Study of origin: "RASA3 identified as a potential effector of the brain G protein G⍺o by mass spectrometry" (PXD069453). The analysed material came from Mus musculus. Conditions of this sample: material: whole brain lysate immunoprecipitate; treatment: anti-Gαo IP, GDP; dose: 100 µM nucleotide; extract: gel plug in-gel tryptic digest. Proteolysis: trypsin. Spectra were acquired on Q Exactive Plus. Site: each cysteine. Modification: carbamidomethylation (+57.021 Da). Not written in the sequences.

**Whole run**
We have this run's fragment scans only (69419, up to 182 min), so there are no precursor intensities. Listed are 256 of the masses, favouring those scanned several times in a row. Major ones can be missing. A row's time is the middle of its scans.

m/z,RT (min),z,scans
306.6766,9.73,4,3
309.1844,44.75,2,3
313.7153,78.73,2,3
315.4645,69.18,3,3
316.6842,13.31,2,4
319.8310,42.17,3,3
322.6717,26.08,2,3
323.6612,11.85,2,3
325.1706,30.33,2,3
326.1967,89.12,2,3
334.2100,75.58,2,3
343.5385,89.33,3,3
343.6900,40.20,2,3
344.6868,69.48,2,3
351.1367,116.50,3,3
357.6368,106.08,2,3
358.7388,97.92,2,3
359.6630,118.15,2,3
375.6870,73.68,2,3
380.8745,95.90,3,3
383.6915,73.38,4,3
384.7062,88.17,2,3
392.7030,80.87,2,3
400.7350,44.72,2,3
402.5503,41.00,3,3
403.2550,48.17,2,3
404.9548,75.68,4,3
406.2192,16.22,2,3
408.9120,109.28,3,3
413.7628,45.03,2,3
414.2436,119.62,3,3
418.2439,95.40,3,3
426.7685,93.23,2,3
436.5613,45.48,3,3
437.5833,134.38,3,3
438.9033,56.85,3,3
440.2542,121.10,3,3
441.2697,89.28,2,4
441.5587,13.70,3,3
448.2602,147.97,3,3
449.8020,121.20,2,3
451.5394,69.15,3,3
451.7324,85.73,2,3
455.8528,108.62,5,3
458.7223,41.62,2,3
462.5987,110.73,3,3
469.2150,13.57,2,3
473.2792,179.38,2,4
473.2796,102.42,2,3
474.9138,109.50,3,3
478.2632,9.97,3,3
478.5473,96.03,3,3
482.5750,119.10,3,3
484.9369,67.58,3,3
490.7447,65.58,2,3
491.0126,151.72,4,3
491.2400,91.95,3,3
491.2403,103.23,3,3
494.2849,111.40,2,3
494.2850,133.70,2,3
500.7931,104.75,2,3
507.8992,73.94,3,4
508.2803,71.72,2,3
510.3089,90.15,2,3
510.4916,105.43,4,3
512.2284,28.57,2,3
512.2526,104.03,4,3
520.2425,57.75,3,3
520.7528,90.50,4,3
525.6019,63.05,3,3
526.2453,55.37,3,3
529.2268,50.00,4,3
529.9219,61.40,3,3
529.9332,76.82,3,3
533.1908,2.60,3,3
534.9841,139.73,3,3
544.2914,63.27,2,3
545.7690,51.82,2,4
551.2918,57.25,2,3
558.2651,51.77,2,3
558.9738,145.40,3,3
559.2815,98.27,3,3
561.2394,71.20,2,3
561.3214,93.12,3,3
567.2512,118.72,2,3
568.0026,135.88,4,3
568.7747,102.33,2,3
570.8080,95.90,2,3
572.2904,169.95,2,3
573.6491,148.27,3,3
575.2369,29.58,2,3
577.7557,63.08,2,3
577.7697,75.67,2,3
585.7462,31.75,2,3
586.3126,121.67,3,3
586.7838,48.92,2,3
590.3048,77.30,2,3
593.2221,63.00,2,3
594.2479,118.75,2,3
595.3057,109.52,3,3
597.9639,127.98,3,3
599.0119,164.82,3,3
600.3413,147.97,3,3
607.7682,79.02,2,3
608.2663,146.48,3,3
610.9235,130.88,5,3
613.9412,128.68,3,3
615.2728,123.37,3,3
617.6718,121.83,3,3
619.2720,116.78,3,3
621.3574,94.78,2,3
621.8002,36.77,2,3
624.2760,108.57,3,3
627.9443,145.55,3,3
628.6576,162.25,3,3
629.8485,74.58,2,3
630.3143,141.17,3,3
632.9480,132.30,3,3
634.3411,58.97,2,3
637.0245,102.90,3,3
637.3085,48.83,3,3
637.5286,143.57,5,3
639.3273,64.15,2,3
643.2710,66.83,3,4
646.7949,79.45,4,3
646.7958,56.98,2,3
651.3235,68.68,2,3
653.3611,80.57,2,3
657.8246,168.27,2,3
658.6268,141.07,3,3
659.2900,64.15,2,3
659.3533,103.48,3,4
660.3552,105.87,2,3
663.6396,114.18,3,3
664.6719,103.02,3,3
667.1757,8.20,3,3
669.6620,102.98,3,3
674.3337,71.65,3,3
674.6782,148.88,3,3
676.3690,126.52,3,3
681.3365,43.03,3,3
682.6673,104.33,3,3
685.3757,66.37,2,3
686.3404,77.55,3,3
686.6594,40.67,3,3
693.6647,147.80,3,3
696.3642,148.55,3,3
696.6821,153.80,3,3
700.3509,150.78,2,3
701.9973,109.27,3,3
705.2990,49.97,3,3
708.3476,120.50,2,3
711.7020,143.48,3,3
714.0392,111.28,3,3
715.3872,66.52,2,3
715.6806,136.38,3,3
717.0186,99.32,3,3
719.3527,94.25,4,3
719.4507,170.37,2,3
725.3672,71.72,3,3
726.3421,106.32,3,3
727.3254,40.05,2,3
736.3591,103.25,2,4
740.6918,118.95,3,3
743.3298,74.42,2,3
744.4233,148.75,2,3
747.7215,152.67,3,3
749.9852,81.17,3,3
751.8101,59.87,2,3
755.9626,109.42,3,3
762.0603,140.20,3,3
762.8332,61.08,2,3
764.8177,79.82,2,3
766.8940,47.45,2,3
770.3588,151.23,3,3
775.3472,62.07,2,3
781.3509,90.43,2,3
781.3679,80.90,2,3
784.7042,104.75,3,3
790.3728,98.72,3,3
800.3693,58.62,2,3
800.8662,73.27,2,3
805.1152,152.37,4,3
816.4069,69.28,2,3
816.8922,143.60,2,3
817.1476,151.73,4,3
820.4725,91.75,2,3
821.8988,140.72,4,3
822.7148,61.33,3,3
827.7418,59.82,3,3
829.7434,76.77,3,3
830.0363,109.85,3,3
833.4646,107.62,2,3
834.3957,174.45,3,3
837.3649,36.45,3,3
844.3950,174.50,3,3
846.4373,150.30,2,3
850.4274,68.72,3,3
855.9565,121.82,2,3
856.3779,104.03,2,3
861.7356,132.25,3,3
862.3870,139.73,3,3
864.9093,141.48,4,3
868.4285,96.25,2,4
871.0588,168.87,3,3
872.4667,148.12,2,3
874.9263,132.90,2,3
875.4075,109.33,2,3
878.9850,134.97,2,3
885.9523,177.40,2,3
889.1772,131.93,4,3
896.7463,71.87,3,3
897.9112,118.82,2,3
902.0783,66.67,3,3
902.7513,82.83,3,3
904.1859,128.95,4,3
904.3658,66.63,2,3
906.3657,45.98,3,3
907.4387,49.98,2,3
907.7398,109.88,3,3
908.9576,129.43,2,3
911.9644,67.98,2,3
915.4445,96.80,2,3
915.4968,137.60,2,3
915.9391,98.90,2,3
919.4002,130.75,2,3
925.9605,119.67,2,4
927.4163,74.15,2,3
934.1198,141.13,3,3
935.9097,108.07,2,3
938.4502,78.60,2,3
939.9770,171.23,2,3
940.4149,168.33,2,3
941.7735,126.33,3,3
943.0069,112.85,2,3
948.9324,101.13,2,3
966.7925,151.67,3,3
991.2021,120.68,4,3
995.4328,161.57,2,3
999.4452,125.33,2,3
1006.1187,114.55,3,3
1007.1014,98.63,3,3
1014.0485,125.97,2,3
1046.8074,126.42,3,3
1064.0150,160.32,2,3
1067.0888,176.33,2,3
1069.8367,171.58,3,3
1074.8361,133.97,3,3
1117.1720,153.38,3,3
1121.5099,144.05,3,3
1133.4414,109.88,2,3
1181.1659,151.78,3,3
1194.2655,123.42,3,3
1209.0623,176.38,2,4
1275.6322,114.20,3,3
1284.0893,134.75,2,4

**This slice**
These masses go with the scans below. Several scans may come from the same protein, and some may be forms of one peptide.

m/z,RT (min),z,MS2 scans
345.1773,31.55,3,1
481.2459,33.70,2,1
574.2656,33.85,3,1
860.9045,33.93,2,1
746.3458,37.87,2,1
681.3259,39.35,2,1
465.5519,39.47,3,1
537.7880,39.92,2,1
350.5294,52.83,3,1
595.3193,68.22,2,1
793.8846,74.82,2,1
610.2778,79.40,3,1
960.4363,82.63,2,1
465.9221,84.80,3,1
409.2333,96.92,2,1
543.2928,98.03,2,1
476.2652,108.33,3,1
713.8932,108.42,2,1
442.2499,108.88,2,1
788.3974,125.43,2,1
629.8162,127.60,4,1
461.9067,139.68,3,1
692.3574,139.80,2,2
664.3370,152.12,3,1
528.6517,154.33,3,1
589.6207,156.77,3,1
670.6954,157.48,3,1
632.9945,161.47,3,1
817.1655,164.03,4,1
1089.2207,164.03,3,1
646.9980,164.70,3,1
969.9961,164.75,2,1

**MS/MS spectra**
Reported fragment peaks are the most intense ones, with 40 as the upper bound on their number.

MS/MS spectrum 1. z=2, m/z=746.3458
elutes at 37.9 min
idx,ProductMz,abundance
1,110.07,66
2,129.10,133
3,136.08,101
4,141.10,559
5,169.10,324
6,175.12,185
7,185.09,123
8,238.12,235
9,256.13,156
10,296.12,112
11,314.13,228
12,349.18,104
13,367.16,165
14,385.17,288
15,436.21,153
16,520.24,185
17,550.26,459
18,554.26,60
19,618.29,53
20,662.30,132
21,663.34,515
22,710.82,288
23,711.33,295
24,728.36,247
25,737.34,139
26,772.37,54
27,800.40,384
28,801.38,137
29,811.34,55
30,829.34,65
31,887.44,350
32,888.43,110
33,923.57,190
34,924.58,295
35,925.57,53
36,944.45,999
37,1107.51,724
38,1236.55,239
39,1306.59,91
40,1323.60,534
Proposed peptide: APSEYGSHLNSSSR
Posterior probability: 99%
Protein: Isoform 2 of Leucine-rich repeat flightless-interacting protein 1 (Lrrfip1, Q3UZ39-2) (or a close relative)
What each peak is: 175.12 -> y1 | 349.18 -> y3 | 436.21 -> y4 | 550.26 -> y5 | 663.34 -> y6 | 800.40 -> y7 | 887.44 -> y8 | 944.45 -> y9 | 1107.51 -> y10 | 554.26 -> y10^2+ | 1236.55 -> y11 | 1323.60 -> y12 | 662.30 -> y12^2+ | 710.82 -> y13^2+ | 169.10 -> b2 | 256.13 -> b3 | 385.17 -> b4 | 829.34 -> b8 | 1306.59 -> y12-17 | 238.12 -> b3-18 | 367.16 -> b4-18 | 811.34 -> b8-18 | 141.10 -> a2 | 737.34 -> prec-18^2+ | 185.09 -> PS internal | 296.12 -> PSE-18 internal | 314.13 -> PSE internal | 110.07 -> imm(H) | 136.08 -> imm(Y) | 711.33 -> y13^2+ iso1

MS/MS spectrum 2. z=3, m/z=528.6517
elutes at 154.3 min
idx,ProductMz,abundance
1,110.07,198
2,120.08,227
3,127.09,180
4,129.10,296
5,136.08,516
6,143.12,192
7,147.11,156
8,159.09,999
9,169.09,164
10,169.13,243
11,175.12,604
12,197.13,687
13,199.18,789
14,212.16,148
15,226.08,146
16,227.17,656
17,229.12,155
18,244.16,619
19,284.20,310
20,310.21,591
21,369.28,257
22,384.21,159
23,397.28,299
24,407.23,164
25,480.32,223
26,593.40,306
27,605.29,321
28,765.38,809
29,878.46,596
Proposed peptide: ILGIPVIITEQYPK
Posterior probability: 99%
Protein: Isochorismatase domain-containing protein 1 (Isoc1, Q91V64)
What each peak is: 147.11 -> y1 | 244.16 -> y2 | 407.23 -> y3 | 765.38 -> y6 | 878.46 -> y7 | 227.17 -> b2 | 284.20 -> b3 | 397.28 -> b4 | 593.40 -> b6 | 129.10 -> y1-18 | 199.18 -> a2 | 369.28 -> a4 | 169.13 -> PV-28 internal | 197.13 -> PV internal | 310.21 -> IPV internal | 136.08 -> imm(Y)

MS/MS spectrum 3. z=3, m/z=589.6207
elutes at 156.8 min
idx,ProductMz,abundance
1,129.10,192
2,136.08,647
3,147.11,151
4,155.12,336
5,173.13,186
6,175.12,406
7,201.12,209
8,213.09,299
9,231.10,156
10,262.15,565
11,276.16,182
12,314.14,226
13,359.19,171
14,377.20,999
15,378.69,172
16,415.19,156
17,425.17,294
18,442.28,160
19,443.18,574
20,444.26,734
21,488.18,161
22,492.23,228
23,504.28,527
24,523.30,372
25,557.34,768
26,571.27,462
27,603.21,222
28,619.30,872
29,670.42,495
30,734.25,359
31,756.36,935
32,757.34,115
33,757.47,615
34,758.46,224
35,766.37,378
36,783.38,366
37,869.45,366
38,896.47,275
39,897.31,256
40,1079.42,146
Proposed peptide: no confident match

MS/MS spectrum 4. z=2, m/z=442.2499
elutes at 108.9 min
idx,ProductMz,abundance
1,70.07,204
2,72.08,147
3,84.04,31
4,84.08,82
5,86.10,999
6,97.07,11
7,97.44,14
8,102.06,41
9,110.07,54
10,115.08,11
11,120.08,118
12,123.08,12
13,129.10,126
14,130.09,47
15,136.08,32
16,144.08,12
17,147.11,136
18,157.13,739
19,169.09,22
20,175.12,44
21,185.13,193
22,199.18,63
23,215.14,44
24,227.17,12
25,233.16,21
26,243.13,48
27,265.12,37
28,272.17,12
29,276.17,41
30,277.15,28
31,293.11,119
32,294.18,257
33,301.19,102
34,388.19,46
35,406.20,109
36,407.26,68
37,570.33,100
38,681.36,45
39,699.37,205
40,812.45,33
Proposed peptide: ALEYLFK
Posterior probability: 98%
Protein: Dedicator of cytokinesis protein 3 (Dock3, Q8CIQ7) (or a close relative)
What each peak is: 147.11 -> y1 | 294.18 -> y2 | 407.26 -> y3 | 570.33 -> y4 | 699.37 -> y5 | 812.45 -> y6 | 185.13 -> b2 | 129.10 -> y1-18 | 130.09 -> y1-17 | 276.17 -> y2-18 | 277.15 -> y2-17 | 681.36 -> y5-18 | 157.13 -> a2 | 215.14 -> LE-28 internal | 243.13 -> LE internal | 265.12 -> EY-28 internal | 293.11 -> EY internal | 388.19 -> LEY-18 internal | 406.20 -> LEY internal | 84.04 -> imm(E-18) | 84.08 -> imm(K-17) | 86.10 -> imm(L/I) | 102.06 -> imm(E) | 120.08 -> imm(F) | 136.08 -> imm(Y)

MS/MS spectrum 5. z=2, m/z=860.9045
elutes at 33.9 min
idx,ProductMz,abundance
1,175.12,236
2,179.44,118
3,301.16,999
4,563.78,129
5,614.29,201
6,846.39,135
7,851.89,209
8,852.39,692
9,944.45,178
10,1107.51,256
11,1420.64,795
Proposed peptide: SGRPSEYGSHLNSSSR
Posterior probability: 90%
Protein: a variant or close relative of Isoform 2 of Leucine-rich repeat flightless-interacting protein 1 (Lrrfip1, Q3UZ39-2)
What each peak is: 175.12 -> y1 | 944.45 -> y9 | 1107.51 -> y10 | 1420.64 -> y13 | 301.16 -> b3 | 614.29 -> b6 | 851.89 -> prec-18^2+ | 852.39 -> prec-17^2+

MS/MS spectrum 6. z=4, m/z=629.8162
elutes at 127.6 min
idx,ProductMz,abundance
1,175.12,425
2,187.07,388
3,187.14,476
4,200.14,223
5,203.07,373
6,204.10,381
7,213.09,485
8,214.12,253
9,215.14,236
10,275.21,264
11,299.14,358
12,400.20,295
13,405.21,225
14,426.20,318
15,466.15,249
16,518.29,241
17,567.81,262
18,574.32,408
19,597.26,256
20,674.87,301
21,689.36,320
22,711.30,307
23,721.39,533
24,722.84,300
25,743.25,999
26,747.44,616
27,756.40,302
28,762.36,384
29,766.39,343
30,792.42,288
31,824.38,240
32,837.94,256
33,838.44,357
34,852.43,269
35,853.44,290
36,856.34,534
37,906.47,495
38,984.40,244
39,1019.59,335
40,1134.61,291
Proposed peptide: SDTPDVNIYYTLDGSKPDFLKK
Posterior probability: 90%
Protein: Double zinc ribbon and ankyrin repeat-containing protein 1 (Dzank1, Q8C008)
What each peak is: 275.21 -> y2 | 747.44 -> y6 | 1019.59 -> y9 | 1134.61 -> y10 | 567.81 -> y10^2+ | 674.87 -> y12^2+ | 756.40 -> y13^2+ | 837.94 -> y14^2+ | 203.07 -> b2 | 597.26 -> b6-18 | 711.30 -> b7-18 | 824.38 -> b8-18 | 426.20 -> PDVN internal | 838.44 -> y14^2+ iso1

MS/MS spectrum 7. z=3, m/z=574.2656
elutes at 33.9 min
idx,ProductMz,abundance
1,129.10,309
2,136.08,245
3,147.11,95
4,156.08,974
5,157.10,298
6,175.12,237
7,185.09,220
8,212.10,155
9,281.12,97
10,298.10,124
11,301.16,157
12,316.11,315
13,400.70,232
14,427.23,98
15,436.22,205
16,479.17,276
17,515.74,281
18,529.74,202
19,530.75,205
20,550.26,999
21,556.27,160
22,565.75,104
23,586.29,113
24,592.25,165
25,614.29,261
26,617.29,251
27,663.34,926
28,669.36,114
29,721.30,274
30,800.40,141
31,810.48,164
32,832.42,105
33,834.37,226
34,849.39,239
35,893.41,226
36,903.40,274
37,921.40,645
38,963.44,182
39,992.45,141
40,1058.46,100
The same neutral mass as scan 5, at another charge and at about the same time. The peaks in common include scan 5's b3, b6 and y1.
Proposed peptide: SGRPSEYGSHLNSSSR
Posterior probability: 90%
Protein: a variant or close relative of Isoform 2 of Leucine-rich repeat flightless-interacting protein 1 (Lrrfip1, Q3UZ39-2)
What each peak is: 175.12 -> y1 | 436.22 -> y4 | 550.26 -> y5 | 663.34 -> y6 | 800.40 -> y7 | 400.70 -> y7^2+ | 301.16 -> b3 | 614.29 -> b6 | 834.37 -> b8 | 921.40 -> b9 | 1058.46 -> b10 | 529.74 -> b10^2+ | 903.40 -> b9-18 | 893.41 -> a9 | 157.10 -> PS-28 internal | 185.09 -> PS internal | 136.08 -> imm(Y)

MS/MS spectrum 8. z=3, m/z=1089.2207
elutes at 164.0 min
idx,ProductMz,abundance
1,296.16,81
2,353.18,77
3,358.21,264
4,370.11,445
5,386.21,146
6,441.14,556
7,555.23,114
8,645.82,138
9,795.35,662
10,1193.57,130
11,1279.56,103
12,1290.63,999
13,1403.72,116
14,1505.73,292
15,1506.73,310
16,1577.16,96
Proposed peptide: AEDASKFELCQLLPLFLPPTTVPPECHR
Posterior probability: 60%
Protein: Neurochondrin (Ncdn, Q9Z0E0), if the peptide is right
What each peak is: 795.35 -> y6 | 1193.57 -> y10 | 1290.63 -> y11 | 645.82 -> y11^2+ | 1403.72 -> y12 | 1279.56 -> b11 | 1505.73 -> b13 | 296.16 -> PPT internal | 358.21 -> PLF internal | 1506.73 -> b13 iso1

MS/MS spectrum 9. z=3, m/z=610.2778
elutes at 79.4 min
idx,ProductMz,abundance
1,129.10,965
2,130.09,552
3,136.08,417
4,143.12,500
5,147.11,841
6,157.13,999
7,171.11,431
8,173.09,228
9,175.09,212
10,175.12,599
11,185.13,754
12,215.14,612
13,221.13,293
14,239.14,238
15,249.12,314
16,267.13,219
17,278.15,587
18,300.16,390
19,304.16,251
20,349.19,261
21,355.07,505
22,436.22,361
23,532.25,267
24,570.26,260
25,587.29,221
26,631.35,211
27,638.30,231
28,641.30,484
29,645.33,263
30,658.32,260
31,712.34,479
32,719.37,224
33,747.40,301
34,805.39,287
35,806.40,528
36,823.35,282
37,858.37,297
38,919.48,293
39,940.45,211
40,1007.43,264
Proposed peptide: LAEQAERYDDMASAMK
Posterior probability: 90%
Protein: 14-3-3 protein eta (Ywhah, P68510)
What each peak is: 147.11 -> y1 | 278.15 -> y2 | 349.19 -> y3 | 436.22 -> y4 | 638.30 -> y6 | 858.37 -> y15^2+ | 185.13 -> b2 | 129.10 -> y1-18 | 130.09 -> y1-17 | 157.13 -> a2 | 136.08 -> imm(Y)

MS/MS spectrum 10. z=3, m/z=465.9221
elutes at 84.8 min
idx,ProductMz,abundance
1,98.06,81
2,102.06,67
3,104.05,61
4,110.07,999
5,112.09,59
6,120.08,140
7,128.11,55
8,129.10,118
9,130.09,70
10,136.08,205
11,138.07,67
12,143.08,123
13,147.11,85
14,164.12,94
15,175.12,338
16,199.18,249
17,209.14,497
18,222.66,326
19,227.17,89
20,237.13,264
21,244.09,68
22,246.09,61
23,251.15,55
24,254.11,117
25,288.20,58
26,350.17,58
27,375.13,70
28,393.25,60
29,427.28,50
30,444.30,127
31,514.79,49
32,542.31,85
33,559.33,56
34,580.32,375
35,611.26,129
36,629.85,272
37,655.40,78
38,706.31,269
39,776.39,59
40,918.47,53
Proposed peptide: HVMNELIDLRR
Posterior probability: 99%
Protein: Dedicator of cytokinesis protein 3 (Dock3, Q8CIQ7)
What each peak is: 175.12 -> y1 | 444.30 -> y3 | 222.66 -> y3^2+ | 559.33 -> y4 | 393.25 -> y6^2+ | 514.79 -> y8^2+ | 580.32 -> y9^2+ | 629.85 -> y10^2+ | 237.13 -> b2 | 611.26 -> b5 | 427.28 -> y3-17 | 542.31 -> y4-17 | 350.17 -> b3-18 | 209.14 -> a2 | 199.18 -> LI-28 internal | 227.17 -> LI internal | 244.09 -> NE internal | 246.09 -> MN internal | 375.13 -> MNE internal | 102.06 -> imm(E) | 104.05 -> imm(M) | 110.07 -> imm(H) | 112.09 -> imm(R-17)

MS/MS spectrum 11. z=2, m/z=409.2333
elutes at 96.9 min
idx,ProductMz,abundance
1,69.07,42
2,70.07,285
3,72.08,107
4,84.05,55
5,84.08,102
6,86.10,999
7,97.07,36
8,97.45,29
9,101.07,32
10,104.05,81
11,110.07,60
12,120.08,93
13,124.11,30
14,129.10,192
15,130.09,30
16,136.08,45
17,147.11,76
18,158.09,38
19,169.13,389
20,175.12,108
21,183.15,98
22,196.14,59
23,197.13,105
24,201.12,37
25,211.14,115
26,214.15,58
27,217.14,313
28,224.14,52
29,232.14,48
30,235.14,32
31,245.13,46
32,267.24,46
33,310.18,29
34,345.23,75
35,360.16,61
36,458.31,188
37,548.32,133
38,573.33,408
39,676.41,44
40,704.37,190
Proposed peptide: IMDILGR
Posterior probability: 99%
Protein: Dedicator of cytokinesis protein 3 (Dock3, Q8CIQ7)
What each peak is: 175.12 -> y1 | 232.14 -> y2 | 345.23 -> y3 | 458.31 -> y4 | 573.33 -> y5 | 704.37 -> y6 | 245.13 -> b2 | 360.16 -> b3 | 158.09 -> y1-17 | 217.14 -> a2 | 86.10 -> imm(L/I) | 104.05 -> imm(M)

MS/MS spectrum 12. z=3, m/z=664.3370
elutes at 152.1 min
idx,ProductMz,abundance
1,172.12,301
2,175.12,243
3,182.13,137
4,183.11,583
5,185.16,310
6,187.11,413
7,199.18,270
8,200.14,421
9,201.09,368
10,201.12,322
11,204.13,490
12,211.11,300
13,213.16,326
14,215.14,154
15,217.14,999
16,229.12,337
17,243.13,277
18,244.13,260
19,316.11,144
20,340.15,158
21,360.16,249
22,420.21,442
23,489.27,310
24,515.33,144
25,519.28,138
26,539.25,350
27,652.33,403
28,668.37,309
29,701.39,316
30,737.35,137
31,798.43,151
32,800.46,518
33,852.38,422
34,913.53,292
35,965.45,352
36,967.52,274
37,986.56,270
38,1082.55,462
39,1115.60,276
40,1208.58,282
Proposed peptide: QVEAELIDKLDSMVSEGK
Posterior probability: 90%
Protein: Dedicator of cytokinesis protein 3 (Dock3, Q8CIQ7)
What each peak is: 204.13 -> y2 | 420.21 -> y4 | 519.28 -> y5 | 737.35 -> y7 | 852.38 -> y8 | 965.45 -> y9 | 1208.58 -> y11 | 187.11 -> y2-17 | 211.11 -> b2-17 | 340.15 -> b3-17 | 539.25 -> b5-18 | 652.33 -> b6-18 | 200.14 -> a2

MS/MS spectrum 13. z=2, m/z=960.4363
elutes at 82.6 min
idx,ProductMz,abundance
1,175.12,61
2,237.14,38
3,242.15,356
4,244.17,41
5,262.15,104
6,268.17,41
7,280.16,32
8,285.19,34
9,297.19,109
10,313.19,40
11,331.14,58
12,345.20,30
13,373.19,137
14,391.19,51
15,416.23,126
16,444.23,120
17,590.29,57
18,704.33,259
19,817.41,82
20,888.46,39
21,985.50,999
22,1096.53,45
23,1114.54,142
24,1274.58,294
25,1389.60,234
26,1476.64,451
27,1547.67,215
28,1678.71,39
Proposed peptide: AGIMASDCEPALNQAESR
Posterior probability: 99%
Protein: Neurochondrin (Ncdn, Q9Z0E0)
What each peak is: 175.12 -> y1 | 262.15 -> y2 | 391.19 -> y3 | 590.29 -> y5 | 704.33 -> y6 | 817.41 -> y7 | 888.46 -> y8 | 985.50 -> y9 | 1114.54 -> y10 | 1274.58 -> y11 | 1389.60 -> y12 | 1476.64 -> y13 | 1547.67 -> y14 | 1678.71 -> y15 | 242.15 -> b3 | 373.19 -> b4 | 444.23 -> b5 | 1096.53 -> y10-18 | 416.23 -> a5

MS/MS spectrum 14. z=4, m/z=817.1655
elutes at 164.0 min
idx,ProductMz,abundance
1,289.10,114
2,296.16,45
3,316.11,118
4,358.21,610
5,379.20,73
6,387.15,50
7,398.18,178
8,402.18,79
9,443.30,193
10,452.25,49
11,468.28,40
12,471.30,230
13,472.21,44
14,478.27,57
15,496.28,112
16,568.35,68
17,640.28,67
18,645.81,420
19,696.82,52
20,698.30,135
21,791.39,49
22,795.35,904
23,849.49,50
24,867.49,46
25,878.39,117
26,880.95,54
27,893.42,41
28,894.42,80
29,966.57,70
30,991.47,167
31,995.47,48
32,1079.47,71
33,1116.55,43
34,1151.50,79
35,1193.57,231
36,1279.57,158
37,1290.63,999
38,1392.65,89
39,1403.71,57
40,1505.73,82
Proposed peptide: AEDASKFELCQLLPLFLPPTTVPPECHR
Posterior probability: 99%
Protein: Neurochondrin (Ncdn, Q9Z0E0)
What each peak is: 472.21 -> y3 | 698.30 -> y5 | 795.35 -> y6 | 398.18 -> y6^2+ | 894.42 -> y7 | 995.47 -> y8 | 1193.57 -> y10 | 1290.63 -> y11 | 645.81 -> y11^2+ | 1403.71 -> y12 | 316.11 -> b3 | 387.15 -> b4 | 878.39 -> b8 | 991.47 -> b9 | 1151.50 -> b10 | 1279.57 -> b11 | 640.28 -> b11^2+ | 1392.65 -> b12 | 696.82 -> b12^2+ | 1505.73 -> b13 | 289.10 -> CQ internal | 296.16 -> PPT internal | 358.21 -> PLF internal | 402.18 -> LCQ internal | 471.30 -> LPLF internal | 496.28 -> PPTTV internal | 568.35 -> PLFLP internal

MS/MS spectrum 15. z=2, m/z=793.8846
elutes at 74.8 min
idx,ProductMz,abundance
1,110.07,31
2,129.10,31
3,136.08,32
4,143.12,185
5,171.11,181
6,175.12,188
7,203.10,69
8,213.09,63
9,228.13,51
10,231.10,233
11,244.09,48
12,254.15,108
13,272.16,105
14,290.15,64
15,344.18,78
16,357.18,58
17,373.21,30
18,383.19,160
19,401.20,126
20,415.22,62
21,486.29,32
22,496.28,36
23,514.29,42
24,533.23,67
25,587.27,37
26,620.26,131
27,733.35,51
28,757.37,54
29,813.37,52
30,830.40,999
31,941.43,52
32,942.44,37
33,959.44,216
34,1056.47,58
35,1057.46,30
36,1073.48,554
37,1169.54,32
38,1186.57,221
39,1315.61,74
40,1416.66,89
Proposed peptide: AVTELNEPLSNEDR
Posterior probability: 99%
Protein: 14-3-3 protein eta (Ywhah, P68510)
What each peak is: 175.12 -> y1 | 290.15 -> y2 | 533.23 -> y4 | 620.26 -> y5 | 733.35 -> y6 | 830.40 -> y7 | 959.44 -> y8 | 1073.48 -> y9 | 1186.57 -> y10 | 1315.61 -> y11 | 1416.66 -> y12 | 171.11 -> b2 | 272.16 -> b3 | 401.20 -> b4 | 514.29 -> b5 | 757.37 -> b7 | 813.37 -> y7-17 | 941.43 -> y8-18 | 1169.54 -> y10-17 | 254.15 -> b3-18 | 383.19 -> b4-18 | 496.28 -> b5-18 | 143.12 -> a2 | 373.21 -> a4 | 486.29 -> a5 | 203.10 -> TE-28 internal | 213.09 -> TE-18 internal | 228.13 -> LN internal | 231.10 -> TE internal | 244.09 -> NE internal | 344.18 -> TEL internal | 357.18 -> ELN internal

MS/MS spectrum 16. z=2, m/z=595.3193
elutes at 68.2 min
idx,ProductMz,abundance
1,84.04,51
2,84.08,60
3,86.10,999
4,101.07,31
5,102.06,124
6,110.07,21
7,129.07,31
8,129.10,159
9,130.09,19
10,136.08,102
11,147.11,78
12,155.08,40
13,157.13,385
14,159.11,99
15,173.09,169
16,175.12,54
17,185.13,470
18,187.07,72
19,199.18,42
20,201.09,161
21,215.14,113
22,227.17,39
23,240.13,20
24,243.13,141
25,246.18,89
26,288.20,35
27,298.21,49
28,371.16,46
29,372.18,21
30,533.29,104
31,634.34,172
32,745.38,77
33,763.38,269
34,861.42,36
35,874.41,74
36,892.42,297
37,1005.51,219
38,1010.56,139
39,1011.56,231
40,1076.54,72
Proposed peptide: LALEETGTEVK
Posterior probability: 99%
Protein: Neurochondrin (Ncdn, Q9Z0E0)
What each peak is: 147.11 -> y1 | 246.18 -> y2 | 533.29 -> y5 | 634.34 -> y6 | 763.38 -> y7 | 892.42 -> y8 | 1005.51 -> y9 | 1076.54 -> y10 | 185.13 -> b2 | 298.21 -> b3 | 129.10 -> y1-18 | 130.09 -> y1-17 | 745.38 -> y7-18 | 874.41 -> y8-18 | 157.13 -> a2 | 215.14 -> LE-28 internal | 243.13 -> LE internal | 372.18 -> LEE internal | 84.04 -> imm(E-18) | 84.08 -> imm(K-17) | 86.10 -> imm(L/I) | 102.06 -> imm(E)

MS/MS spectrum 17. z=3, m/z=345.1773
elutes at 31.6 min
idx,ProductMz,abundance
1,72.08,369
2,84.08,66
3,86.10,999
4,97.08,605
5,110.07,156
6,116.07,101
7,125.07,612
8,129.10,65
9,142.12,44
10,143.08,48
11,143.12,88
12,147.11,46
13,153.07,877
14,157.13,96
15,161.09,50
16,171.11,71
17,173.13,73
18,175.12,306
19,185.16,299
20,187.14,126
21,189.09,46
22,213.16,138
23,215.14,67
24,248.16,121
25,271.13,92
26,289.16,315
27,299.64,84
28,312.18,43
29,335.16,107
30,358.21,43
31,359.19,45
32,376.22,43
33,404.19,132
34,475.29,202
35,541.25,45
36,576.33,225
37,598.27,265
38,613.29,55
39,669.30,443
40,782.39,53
Proposed peptide: TTNVVEENK
Posterior probability: 55%
Protein: High mobility group nucleosome-binding domain-containing protein 5 (Hmgn5, Q9JL35), if the peptide is right
What each peak is: 147.11 -> y1 | 359.19 -> y6^2+ | 129.10 -> y1-18 | 72.08 -> imm(V) | 84.08 -> imm(K-17)

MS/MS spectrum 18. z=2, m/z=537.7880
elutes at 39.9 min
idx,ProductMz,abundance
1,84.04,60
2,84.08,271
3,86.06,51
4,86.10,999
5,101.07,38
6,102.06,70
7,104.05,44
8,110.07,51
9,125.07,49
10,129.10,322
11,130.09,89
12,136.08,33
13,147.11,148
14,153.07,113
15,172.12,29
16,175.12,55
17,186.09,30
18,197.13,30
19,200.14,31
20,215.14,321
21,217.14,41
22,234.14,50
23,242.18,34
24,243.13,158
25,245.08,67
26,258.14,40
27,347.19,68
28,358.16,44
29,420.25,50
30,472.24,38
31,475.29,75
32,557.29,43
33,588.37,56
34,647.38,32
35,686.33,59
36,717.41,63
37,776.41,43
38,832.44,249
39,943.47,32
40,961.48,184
Proposed peptide: IEDELKAEK
Posterior probability: 99%
Protein: Isoform 2 of Leucine-rich repeat flightless-interacting protein 1 (Lrrfip1, Q3UZ39-2) (or a close relative)
What each peak is: 147.11 -> y1 | 347.19 -> y3 | 475.29 -> y4 | 588.37 -> y5 | 717.41 -> y6 | 832.44 -> y7 | 961.48 -> y8 | 243.13 -> b2 | 358.16 -> b3 | 129.10 -> y1-18 | 130.09 -> y1-17 | 258.14 -> y2-18 | 943.47 -> y8-18 | 472.24 -> y8-18^2+ | 215.14 -> a2 | 200.14 -> KA internal | 242.18 -> LK internal | 245.08 -> ED internal | 84.04 -> imm(E-18) | 84.08 -> imm(K-17) | 86.10 -> imm(L/I) | 102.06 -> imm(E)

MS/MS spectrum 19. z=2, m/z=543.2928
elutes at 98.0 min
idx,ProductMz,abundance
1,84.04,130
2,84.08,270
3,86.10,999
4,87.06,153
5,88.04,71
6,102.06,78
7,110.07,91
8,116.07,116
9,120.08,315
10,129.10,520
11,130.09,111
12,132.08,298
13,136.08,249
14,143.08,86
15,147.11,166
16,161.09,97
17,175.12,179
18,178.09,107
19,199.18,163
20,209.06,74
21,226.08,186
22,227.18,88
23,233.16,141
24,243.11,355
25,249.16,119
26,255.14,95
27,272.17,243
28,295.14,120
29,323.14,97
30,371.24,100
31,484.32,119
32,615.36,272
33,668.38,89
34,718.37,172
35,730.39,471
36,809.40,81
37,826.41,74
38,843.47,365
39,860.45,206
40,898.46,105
Proposed peptide: NQIDMLVPR
Posterior probability: 99%
Protein: Mitofusin-2 (Mfn2, Q80U63)
What each peak is: 175.12 -> y1 | 272.17 -> y2 | 371.24 -> y3 | 484.32 -> y4 | 615.36 -> y5 | 730.39 -> y6 | 843.47 -> y7 | 243.11 -> b2 | 255.14 -> y2-17 | 226.08 -> b2-17 | 87.06 -> a1 | 84.04 -> imm(Q-17) | 86.10 -> imm(L/I) | 88.04 -> imm(D)

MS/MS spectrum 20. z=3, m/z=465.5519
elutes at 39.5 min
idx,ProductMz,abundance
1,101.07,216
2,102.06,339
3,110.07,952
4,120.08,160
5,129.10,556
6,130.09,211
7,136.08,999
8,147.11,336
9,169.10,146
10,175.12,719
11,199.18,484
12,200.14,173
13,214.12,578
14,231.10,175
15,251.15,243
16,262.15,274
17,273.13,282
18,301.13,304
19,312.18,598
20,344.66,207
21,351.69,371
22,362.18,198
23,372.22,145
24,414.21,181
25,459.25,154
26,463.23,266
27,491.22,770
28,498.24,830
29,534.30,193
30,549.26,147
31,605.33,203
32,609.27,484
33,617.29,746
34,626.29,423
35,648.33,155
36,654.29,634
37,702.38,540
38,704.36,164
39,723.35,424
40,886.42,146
Proposed peptide: EELHYPQGEHR
Posterior probability: 99%
Protein: Reticulocalbin-2 (Rcn2, Q8BP92)
What each peak is: 175.12 -> y1 | 312.18 -> y2 | 498.24 -> y4 | 626.29 -> y5 | 723.35 -> y6 | 362.18 -> y6^2+ | 886.42 -> y7 | 609.27 -> y5-17 | 491.22 -> b4-18 | 654.29 -> b5-18 | 102.06 -> a1 | 231.10 -> a2 | 251.15 -> LH internal | 273.13 -> HY-28 internal | 301.13 -> HY internal | 414.21 -> LHY internal | 101.07 -> imm(Q) | 110.07 -> imm(H) | 136.08 -> imm(Y)

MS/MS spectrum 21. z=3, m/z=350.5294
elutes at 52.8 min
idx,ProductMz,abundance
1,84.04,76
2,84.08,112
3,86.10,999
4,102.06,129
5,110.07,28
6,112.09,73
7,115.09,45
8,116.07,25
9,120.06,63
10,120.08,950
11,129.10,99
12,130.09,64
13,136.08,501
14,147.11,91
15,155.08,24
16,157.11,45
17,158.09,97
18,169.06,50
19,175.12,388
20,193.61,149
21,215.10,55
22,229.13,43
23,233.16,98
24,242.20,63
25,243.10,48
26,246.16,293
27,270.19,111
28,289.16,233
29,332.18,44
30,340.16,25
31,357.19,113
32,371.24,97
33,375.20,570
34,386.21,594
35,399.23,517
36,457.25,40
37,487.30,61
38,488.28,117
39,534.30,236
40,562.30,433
Proposed peptide: RIEYIEAR
Posterior probability: 99%
Protein: Protein BRICK1 (Brk1, Q91VR8)
What each peak is: 175.12 -> y1 | 246.16 -> y2 | 375.20 -> y3 | 488.28 -> y4 | 270.19 -> b2 | 399.23 -> b3 | 562.30 -> b4 | 157.11 -> y1-18 | 158.09 -> y1-17 | 229.13 -> y2-17 | 357.19 -> y3-18 | 242.20 -> a2 | 371.24 -> a3 | 534.30 -> a4 | 84.04 -> imm(E-18) | 86.10 -> imm(L/I) | 102.06 -> imm(E) | 112.09 -> imm(R-17) | 136.08 -> imm(Y)

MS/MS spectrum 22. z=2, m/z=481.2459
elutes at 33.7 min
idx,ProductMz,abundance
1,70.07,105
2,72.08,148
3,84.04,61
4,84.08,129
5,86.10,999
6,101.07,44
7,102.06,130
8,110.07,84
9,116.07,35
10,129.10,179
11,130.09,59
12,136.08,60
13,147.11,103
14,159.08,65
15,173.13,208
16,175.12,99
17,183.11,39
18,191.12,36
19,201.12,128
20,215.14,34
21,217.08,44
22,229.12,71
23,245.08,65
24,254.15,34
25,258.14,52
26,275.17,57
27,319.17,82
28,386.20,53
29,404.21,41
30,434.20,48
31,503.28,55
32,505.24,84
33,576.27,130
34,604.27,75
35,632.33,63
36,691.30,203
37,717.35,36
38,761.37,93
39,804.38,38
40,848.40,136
Proposed peptide: LSEEVEQK
Posterior probability: 99%
Protein: F-box only protein 41 (Fbxo41, Q6NS60)
What each peak is: 147.11 -> y1 | 275.17 -> y2 | 404.21 -> y3 | 503.28 -> y4 | 632.33 -> y5 | 761.37 -> y6 | 848.40 -> y7 | 201.12 -> b2 | 129.10 -> y1-18 | 130.09 -> y1-17 | 258.14 -> y2-17 | 386.20 -> y3-18 | 183.11 -> b2-18 | 173.13 -> a2 | 217.08 -> SE internal | 229.12 -> EV internal | 72.08 -> imm(V) | 84.04 -> imm(E-18) | 84.08 -> imm(K-17) | 86.10 -> imm(L/I) | 101.07 -> imm(Q) | 102.06 -> imm(E)

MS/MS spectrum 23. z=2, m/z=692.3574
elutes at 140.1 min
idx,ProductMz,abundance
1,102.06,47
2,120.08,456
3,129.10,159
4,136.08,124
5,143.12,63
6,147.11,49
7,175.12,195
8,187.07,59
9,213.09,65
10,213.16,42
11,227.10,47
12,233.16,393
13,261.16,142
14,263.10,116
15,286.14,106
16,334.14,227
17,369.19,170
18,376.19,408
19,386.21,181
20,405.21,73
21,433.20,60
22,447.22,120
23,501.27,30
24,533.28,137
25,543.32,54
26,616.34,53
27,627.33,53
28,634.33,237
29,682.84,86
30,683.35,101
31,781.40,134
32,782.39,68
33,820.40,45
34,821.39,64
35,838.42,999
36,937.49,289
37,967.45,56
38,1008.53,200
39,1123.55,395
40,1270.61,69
Proposed peptide: IFDAVGFTFPNR
Posterior probability: 99%
Protein: Neurochondrin (Ncdn, Q9Z0E0)
What each peak is: 175.12 -> y1 | 386.21 -> y3 | 533.28 -> y4 | 634.33 -> y5 | 781.40 -> y6 | 838.42 -> y7 | 937.49 -> y8 | 1008.53 -> y9 | 1123.55 -> y10 | 261.16 -> b2 | 376.19 -> b3 | 447.22 -> b4 | 369.19 -> y3-17 | 820.40 -> y7-18 | 821.39 -> y7-17 | 233.16 -> a2 | 683.35 -> prec-18^2+ | 187.07 -> DA internal | 263.10 -> FD internal | 286.14 -> DAV internal | 334.14 -> FDA internal | 405.21 -> VGFT internal | 433.20 -> FDAV internal | 120.08 -> imm(F)

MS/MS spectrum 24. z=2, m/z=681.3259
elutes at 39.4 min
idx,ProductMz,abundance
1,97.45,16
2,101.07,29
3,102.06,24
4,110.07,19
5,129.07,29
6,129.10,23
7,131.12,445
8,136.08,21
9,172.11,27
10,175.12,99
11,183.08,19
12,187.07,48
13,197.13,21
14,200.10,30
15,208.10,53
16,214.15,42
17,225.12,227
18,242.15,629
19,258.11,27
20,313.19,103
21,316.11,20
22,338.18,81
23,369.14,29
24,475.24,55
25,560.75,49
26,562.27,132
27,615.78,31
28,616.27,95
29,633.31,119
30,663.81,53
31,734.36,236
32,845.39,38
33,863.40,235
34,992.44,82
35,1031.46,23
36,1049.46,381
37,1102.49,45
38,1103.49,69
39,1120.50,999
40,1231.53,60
Proposed peptide: LQAGEETASHYR
Posterior probability: 99%
Protein: Neurochondrin (Ncdn, Q9Z0E0)
What each peak is: 175.12 -> y1 | 338.18 -> y2 | 475.24 -> y3 | 562.27 -> y4 | 633.31 -> y5 | 734.36 -> y6 | 863.40 -> y7 | 992.44 -> y8 | 1049.46 -> y9 | 1120.50 -> y10 | 560.75 -> y10^2+ | 242.15 -> b2 | 313.19 -> b3 | 845.39 -> y7-18 | 1031.46 -> y9-18 | 1102.49 -> y10-18 | 1231.53 -> y11-17 | 615.78 -> y11-18^2+ | 225.12 -> b2-17 | 214.15 -> a2 | 129.07 -> AG internal | 172.11 -> QA-28 internal | 187.07 -> GE internal | 200.10 -> QA internal | 258.11 -> AGE internal | 316.11 -> GEE internal | 101.07 -> imm(Q) | 102.06 -> imm(E) | 110.07 -> imm(H) | 136.08 -> imm(Y)

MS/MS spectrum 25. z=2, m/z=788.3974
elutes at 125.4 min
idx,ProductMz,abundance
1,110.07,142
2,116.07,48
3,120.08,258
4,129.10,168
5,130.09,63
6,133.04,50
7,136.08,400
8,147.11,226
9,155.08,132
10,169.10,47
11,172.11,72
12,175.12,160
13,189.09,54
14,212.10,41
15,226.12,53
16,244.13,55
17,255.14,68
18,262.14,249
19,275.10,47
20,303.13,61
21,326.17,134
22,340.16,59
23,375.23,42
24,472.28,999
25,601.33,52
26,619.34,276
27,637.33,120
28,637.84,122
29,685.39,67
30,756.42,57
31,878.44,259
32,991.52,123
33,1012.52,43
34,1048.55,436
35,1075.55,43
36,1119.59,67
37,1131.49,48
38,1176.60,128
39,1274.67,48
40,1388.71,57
Proposed peptide: STGGPGAGLCVFPLDK
Posterior probability: 99%
Protein: Plexin-B2 (Plxnb2, B2RXS4)
What each peak is: 147.11 -> y1 | 262.14 -> y2 | 375.23 -> y3 | 472.28 -> y4 | 619.34 -> y5 | 878.44 -> y7 | 991.52 -> y8 | 1048.55 -> y9 | 1119.59 -> y10 | 1176.60 -> y11 | 637.33 -> y12^2+ | 189.09 -> b2 | 303.13 -> b4 | 129.10 -> y1-18 | 130.09 -> y1-17 | 244.13 -> y2-18 | 601.33 -> y5-18 | 155.08 -> GP internal | 212.10 -> GGP internal | 226.12 -> PGA internal | 326.17 -> PLD internal | 120.08 -> imm(F) | 133.04 -> imm(C(cam)) | 637.84 -> y12^2+ iso1

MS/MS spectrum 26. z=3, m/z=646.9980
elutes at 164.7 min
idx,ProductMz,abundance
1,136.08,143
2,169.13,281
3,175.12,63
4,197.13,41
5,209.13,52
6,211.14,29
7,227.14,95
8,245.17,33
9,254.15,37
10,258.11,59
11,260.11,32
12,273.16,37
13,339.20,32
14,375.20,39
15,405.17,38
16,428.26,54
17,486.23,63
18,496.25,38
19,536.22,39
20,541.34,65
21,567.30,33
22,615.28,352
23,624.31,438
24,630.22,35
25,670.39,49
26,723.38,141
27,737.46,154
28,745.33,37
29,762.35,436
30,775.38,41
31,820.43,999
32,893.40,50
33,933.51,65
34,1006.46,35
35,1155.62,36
Proposed peptide: [Delta:H(2)C(2)]-LAM[Oxidation]QEFMILPVGASSFR
Posterior probability: 90%
Protein: Alpha-enolase (Eno1, P17182)
What each peak is: 175.12 -> y1 | 496.25 -> y4 | 567.30 -> y5 | 624.31 -> y6 | 723.38 -> y7 | 820.43 -> y8 | 933.51 -> y9 | 211.14 -> b2 | 486.23 -> b4 | 615.28 -> b5 | 762.35 -> b6 | 893.40 -> b7 | 1006.46 -> b8 | 745.33 -> b6-17 | 169.13 -> PV-28 internal | 197.13 -> PV internal | 254.15 -> PVG internal | 258.11 -> QE internal | 405.17 -> QEF internal | 536.22 -> QEFM internal

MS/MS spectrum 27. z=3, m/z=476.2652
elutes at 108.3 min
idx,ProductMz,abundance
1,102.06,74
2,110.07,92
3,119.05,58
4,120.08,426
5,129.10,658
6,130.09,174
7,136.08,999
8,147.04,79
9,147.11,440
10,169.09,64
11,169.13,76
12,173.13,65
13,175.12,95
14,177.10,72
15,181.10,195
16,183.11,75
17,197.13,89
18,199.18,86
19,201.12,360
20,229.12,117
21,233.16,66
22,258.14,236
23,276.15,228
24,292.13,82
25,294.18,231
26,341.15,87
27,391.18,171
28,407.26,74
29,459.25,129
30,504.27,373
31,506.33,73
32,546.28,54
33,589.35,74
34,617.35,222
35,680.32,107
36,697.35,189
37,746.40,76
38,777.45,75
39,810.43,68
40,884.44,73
Proposed peptide: DLKPENLLLDEK
Posterior probability: 99%
Protein: Serine/threonine-protein kinase BRSK1 (Brsk1, Q5RJI5)
What each peak is: 147.11 -> y1 | 276.15 -> y2 | 391.18 -> y3 | 504.27 -> y4 | 617.35 -> y5 | 229.12 -> b2 | 697.35 -> b6 | 810.43 -> b7 | 129.10 -> y1-18 | 130.09 -> y1-17 | 258.14 -> y2-18 | 680.32 -> b6-17 | 201.12 -> a2 | 341.15 -> PEN internal | 102.06 -> imm(E)

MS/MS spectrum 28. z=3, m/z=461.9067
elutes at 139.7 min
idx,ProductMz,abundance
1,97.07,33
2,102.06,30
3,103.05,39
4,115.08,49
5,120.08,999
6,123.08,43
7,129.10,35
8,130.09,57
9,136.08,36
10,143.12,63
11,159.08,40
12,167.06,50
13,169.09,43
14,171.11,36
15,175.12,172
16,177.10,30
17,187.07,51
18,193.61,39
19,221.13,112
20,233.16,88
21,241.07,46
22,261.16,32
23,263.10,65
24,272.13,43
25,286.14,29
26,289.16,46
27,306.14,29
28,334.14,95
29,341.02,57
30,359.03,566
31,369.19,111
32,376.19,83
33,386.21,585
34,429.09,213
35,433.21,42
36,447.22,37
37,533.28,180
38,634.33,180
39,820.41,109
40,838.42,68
Same neutral mass as scan 23, at another charge and at about the same time. The peaks in common include scan 23's b2, b3, b4, y1, y3, y4, y5 and y7.
Proposed peptide: IFDAVGFTFPNR
Posterior probability: 99%
Protein: Neurochondrin (Ncdn, Q9Z0E0)
What each peak is: 175.12 -> y1 | 289.16 -> y2 | 386.21 -> y3 | 193.61 -> y3^2+ | 533.28 -> y4 | 634.33 -> y5 | 838.42 -> y7 | 261.16 -> b2 | 376.19 -> b3 | 447.22 -> b4 | 272.13 -> y2-17 | 369.19 -> y3-17 | 820.41 -> y7-18 | 233.16 -> a2 | 143.12 -> AV-28 internal | 159.08 -> DA-28 internal | 171.11 -> AV internal | 187.07 -> DA internal | 263.10 -> FD internal | 286.14 -> DAV internal | 306.14 -> GFT internal | 334.14 -> FDA internal | 433.21 -> FDAV internal | 120.08 -> imm(F)

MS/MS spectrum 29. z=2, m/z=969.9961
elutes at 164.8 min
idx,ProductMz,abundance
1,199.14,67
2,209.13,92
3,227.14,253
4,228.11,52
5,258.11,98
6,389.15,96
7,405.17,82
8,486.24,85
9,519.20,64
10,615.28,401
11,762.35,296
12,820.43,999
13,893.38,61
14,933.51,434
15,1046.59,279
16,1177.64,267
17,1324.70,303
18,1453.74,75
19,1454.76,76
Proposed peptide: [Acetyl]-LAMQEFMILPVGASSFR
Posterior probability: 40%
Protein: Alpha-enolase (Eno1, P17182), if the peptide is right
What each peak is: 820.43 -> y8 | 933.51 -> y9 | 1046.59 -> y10 | 1177.64 -> y11 | 1324.70 -> y12 | 1453.74 -> y13 | 227.14 -> b2 | 486.24 -> b4 | 615.28 -> b5 | 762.35 -> b6 | 893.38 -> b7 | 209.13 -> b2-18 | 199.14 -> a2 | 258.11 -> QE internal | 389.15 -> MQE internal | 405.17 -> QEF internal

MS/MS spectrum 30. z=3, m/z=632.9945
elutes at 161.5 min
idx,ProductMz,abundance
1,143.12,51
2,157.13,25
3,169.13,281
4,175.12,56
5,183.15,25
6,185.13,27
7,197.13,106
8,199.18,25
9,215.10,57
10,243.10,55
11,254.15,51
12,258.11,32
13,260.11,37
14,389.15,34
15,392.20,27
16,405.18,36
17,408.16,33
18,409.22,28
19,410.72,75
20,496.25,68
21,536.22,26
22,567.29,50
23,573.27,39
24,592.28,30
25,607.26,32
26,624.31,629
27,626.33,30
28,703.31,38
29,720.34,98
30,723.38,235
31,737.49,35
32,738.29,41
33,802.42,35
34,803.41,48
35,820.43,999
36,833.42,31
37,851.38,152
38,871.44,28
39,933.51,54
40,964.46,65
Relative to scan 26, this peptide measures about 42.01 Da lighter. Recurring here: that scan's y1, y4, y5, y6, y7, y8 and y9. Shifted by that mass: that scan's b5 to 573.27, b6 to 720.34, b7 to 851.38, b8 to 964.46.
Proposed peptide: LAMQEFMILPVGASSFR
Posterior probability: 99%
Protein: Alpha-enolase (Eno1, P17182)
What each peak is: 175.12 -> y1 | 409.22 -> y3 | 496.25 -> y4 | 567.29 -> y5 | 624.31 -> y6 | 723.38 -> y7 | 820.43 -> y8 | 410.72 -> y8^2+ | 933.51 -> y9 | 185.13 -> b2 | 573.27 -> b5 | 720.34 -> b6 | 851.38 -> b7 | 964.46 -> b8 | 802.42 -> y8-18 | 803.41 -> y8-17 | 703.31 -> b6-17 | 157.13 -> a2 | 169.13 -> PV-28 internal | 197.13 -> PV internal | 254.15 -> PVG internal | 258.11 -> QE internal | 260.11 -> MQ internal | 389.15 -> MQE internal | 392.20 -> FMI internal | 405.18 -> QEF internal | 408.16 -> EFM internal | 536.22 -> MQEF internal

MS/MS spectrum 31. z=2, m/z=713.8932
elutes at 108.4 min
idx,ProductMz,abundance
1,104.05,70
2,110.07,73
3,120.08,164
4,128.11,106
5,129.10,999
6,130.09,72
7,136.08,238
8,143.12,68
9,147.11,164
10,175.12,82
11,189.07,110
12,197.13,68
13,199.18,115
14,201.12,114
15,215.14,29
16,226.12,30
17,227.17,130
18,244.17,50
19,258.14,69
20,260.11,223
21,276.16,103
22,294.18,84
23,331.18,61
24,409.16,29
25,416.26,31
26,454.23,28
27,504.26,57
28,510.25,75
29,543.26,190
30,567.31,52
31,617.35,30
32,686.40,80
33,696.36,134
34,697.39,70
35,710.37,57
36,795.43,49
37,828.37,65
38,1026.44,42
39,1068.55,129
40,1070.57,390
The same neutral mass as scan 27, at another charge and at about the same time. The peaks in common include scan 27's y1, y2, y4 and y5.
Proposed peptide: DLKPENLLLDEK
Posterior probability: 90%
Protein: Serine/threonine-protein kinase BRSK1 (Brsk1, Q5RJI5)
What each peak is: 147.11 -> y1 | 276.16 -> y2 | 504.26 -> y4 | 617.35 -> y5 | 1070.57 -> y9 | 129.10 -> y1-18 | 130.09 -> y1-17 | 258.14 -> y2-18 | 567.31 -> b10-18^2+ | 201.12 -> a2 | 454.23 -> PENL internal

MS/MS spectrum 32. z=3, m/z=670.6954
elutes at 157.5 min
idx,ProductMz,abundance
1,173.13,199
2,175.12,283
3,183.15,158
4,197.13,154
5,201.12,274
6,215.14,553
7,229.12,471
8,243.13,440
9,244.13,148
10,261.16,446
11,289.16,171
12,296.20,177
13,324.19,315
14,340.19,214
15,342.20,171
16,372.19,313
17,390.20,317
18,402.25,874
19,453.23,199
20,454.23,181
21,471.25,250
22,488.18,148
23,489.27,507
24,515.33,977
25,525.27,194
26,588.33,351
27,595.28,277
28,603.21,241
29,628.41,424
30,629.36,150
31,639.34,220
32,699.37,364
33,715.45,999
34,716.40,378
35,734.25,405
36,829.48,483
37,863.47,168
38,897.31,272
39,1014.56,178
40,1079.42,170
Proposed peptide: ELVEVSPLENAIQVVENK
Posterior probability: 99%
Protein: Dedicator of cytokinesis protein 3 (Dock3, Q8CIQ7)
What each peak is: 261.16 -> y2 | 390.20 -> y3 | 489.27 -> y4 | 588.33 -> y5 | 716.40 -> y6 | 829.48 -> y7 | 1014.56 -> y9 | 243.13 -> b2 | 342.20 -> b3 | 471.25 -> b4 | 244.13 -> y2-17 | 372.19 -> y3-18 | 699.37 -> y6-17 | 324.19 -> b3-18 | 453.23 -> b4-18 | 639.34 -> b6-18 | 215.14 -> a2 | 201.12 -> VE-28 internal | 229.12 -> VE internal | 340.19 -> PLE internal | 454.23 -> PLEN internal | 525.27 -> PLENA internal

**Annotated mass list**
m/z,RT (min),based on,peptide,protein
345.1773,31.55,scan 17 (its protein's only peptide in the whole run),TTNVVEENK (uncertain),"Hmgn5, if the peptide is right (rests on one peptide)"
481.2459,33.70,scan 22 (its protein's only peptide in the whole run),LSEEVEQK,Fbxo41 (rests on one peptide)
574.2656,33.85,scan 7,SGRPSEYGSHLNSSSR,a variant or close relative of Lrrfip1
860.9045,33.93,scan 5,SGRPSEYGSHLNSSSR,a variant or close relative of Lrrfip1
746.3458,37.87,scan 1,APSEYGSHLNSSSR,Lrrfip1 (or a close relative)
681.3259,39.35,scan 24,LQAGEETASHYR,Ncdn
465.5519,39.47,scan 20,EELHYPQGEHR,Rcn2
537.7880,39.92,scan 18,IEDELKAEK,Lrrfip1 (or a close relative)
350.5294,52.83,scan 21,RIEYIEAR,Brk1
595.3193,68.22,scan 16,LALEETGTEVK,Ncdn
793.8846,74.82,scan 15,AVTELNEPLSNEDR,Ywhah
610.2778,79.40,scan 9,LAEQAERYDDMASAMK,Ywhah
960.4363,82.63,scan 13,AGIMASDCEPALNQAESR,Ncdn
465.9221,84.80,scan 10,HVMNELIDLRR,Dock3
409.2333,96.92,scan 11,IMDILGR,Dock3
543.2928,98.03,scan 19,NQIDMLVPR,Mfn2
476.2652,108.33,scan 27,DLKPENLLLDEK,Brsk1
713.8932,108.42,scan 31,DLKPENLLLDEK,Brsk1
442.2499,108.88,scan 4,ALEYLFK,Dock3 (or a close relative)
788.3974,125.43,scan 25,STGGPGAGLCVFPLDK,Plxnb2
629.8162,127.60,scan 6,SDTPDVNIYYTLDGSKPDFLKK,Dzank1
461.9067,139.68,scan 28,IFDAVGFTFPNR,Ncdn
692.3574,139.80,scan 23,IFDAVGFTFPNR,Ncdn
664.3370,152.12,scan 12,QVEAELIDKLDSMVSEGK,Dock3
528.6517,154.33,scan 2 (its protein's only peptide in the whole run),ILGIPVIITEQYPK,Isoc1 (rests on one peptide)
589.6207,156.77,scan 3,unknown,-
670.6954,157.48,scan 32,ELVEVSPLENAIQVVENK,Dock3
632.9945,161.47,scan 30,LAMQEFMILPVGASSFR,Eno1
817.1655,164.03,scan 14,AEDASKFELCQLLPLFLPPTTVPPECHR,Ncdn
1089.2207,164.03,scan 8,AEDASKFELCQLLPLFLPPTTVPPECHR (uncertain),"Ncdn, if the peptide is right"
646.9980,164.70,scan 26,[Delta:H(2)C(2)]-LAM[Oxidation]QEFMILPVGASSFR,Eno1
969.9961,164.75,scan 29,[Acetyl]-LAMQEFMILPVGASSFR (only a guess),"Eno1, if the peptide is right"

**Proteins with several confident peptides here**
- Scans 1, 5, 7 and 18: 3 peptides of Isoform 2 of Leucine-rich repeat flightless-interacting protein 1 (Lrrfip1, Q3UZ39-2) or of its close relatives.
- Scans 4, 10, 11, 12 and 32: 5 peptides of Dedicator of cytokinesis protein 3 (Dock3, Q8CIQ7). These scans cover residues 117-127, 621-627, 728-734, 1131-1148 and 1497-1514 of its 2027 residues. 1 of the peptides could also come from a close relative.
- Scans 9 and 15: 2 peptides of 14-3-3 protein eta (Ywhah, P68510). These scans cover residues 13-42 of its 246 residues.
- Scans 13, 14, 16, 23, 24 and 28: 5 peptides of Neurochondrin (Ncdn, Q9Z0E0). These scans cover residues 15-32, 76-87, 232-259, 320-330 and 707-718 of its 729 residues. Scan 8 may belong here too.